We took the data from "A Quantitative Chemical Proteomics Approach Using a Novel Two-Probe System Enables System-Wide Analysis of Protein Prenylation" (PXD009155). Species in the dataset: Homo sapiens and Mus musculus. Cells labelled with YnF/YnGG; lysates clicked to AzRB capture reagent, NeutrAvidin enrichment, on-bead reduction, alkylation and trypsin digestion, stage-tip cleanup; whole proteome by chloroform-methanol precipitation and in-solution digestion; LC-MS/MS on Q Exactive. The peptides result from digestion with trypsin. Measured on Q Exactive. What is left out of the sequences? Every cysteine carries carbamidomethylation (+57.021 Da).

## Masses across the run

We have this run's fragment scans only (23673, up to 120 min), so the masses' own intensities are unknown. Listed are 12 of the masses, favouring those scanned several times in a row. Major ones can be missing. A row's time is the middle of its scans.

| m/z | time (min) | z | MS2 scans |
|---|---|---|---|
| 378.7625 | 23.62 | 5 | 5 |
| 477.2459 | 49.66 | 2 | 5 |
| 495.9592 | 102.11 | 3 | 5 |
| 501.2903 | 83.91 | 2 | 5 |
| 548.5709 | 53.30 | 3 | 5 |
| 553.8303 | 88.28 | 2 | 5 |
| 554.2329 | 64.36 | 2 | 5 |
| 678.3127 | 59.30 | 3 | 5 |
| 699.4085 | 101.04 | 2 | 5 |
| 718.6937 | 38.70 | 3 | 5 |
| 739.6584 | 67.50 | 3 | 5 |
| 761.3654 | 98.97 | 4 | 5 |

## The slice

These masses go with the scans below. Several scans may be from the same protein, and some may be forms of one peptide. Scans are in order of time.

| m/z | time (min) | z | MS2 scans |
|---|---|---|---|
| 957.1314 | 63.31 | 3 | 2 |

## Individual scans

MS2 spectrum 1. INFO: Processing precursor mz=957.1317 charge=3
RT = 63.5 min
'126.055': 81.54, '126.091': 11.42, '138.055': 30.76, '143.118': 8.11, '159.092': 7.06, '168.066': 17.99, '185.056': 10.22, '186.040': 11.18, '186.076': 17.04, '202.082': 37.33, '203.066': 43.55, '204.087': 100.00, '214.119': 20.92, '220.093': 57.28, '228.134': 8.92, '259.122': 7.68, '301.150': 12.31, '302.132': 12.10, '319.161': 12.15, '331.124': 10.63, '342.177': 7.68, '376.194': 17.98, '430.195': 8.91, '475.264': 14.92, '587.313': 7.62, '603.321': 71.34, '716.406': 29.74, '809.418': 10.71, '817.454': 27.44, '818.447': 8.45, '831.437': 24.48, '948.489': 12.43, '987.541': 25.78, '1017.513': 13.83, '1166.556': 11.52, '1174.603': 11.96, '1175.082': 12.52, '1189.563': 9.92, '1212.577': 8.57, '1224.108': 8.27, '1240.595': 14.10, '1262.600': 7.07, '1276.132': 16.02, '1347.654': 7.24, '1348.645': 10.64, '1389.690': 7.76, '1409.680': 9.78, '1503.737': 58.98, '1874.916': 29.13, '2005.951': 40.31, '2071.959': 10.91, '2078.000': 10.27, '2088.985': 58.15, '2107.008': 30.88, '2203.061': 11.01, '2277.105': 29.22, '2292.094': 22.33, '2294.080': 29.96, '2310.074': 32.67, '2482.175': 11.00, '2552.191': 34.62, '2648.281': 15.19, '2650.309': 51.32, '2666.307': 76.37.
Annotation: none made
Leading candidate: unknown

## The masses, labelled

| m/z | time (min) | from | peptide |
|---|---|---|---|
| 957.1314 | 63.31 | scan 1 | unknown |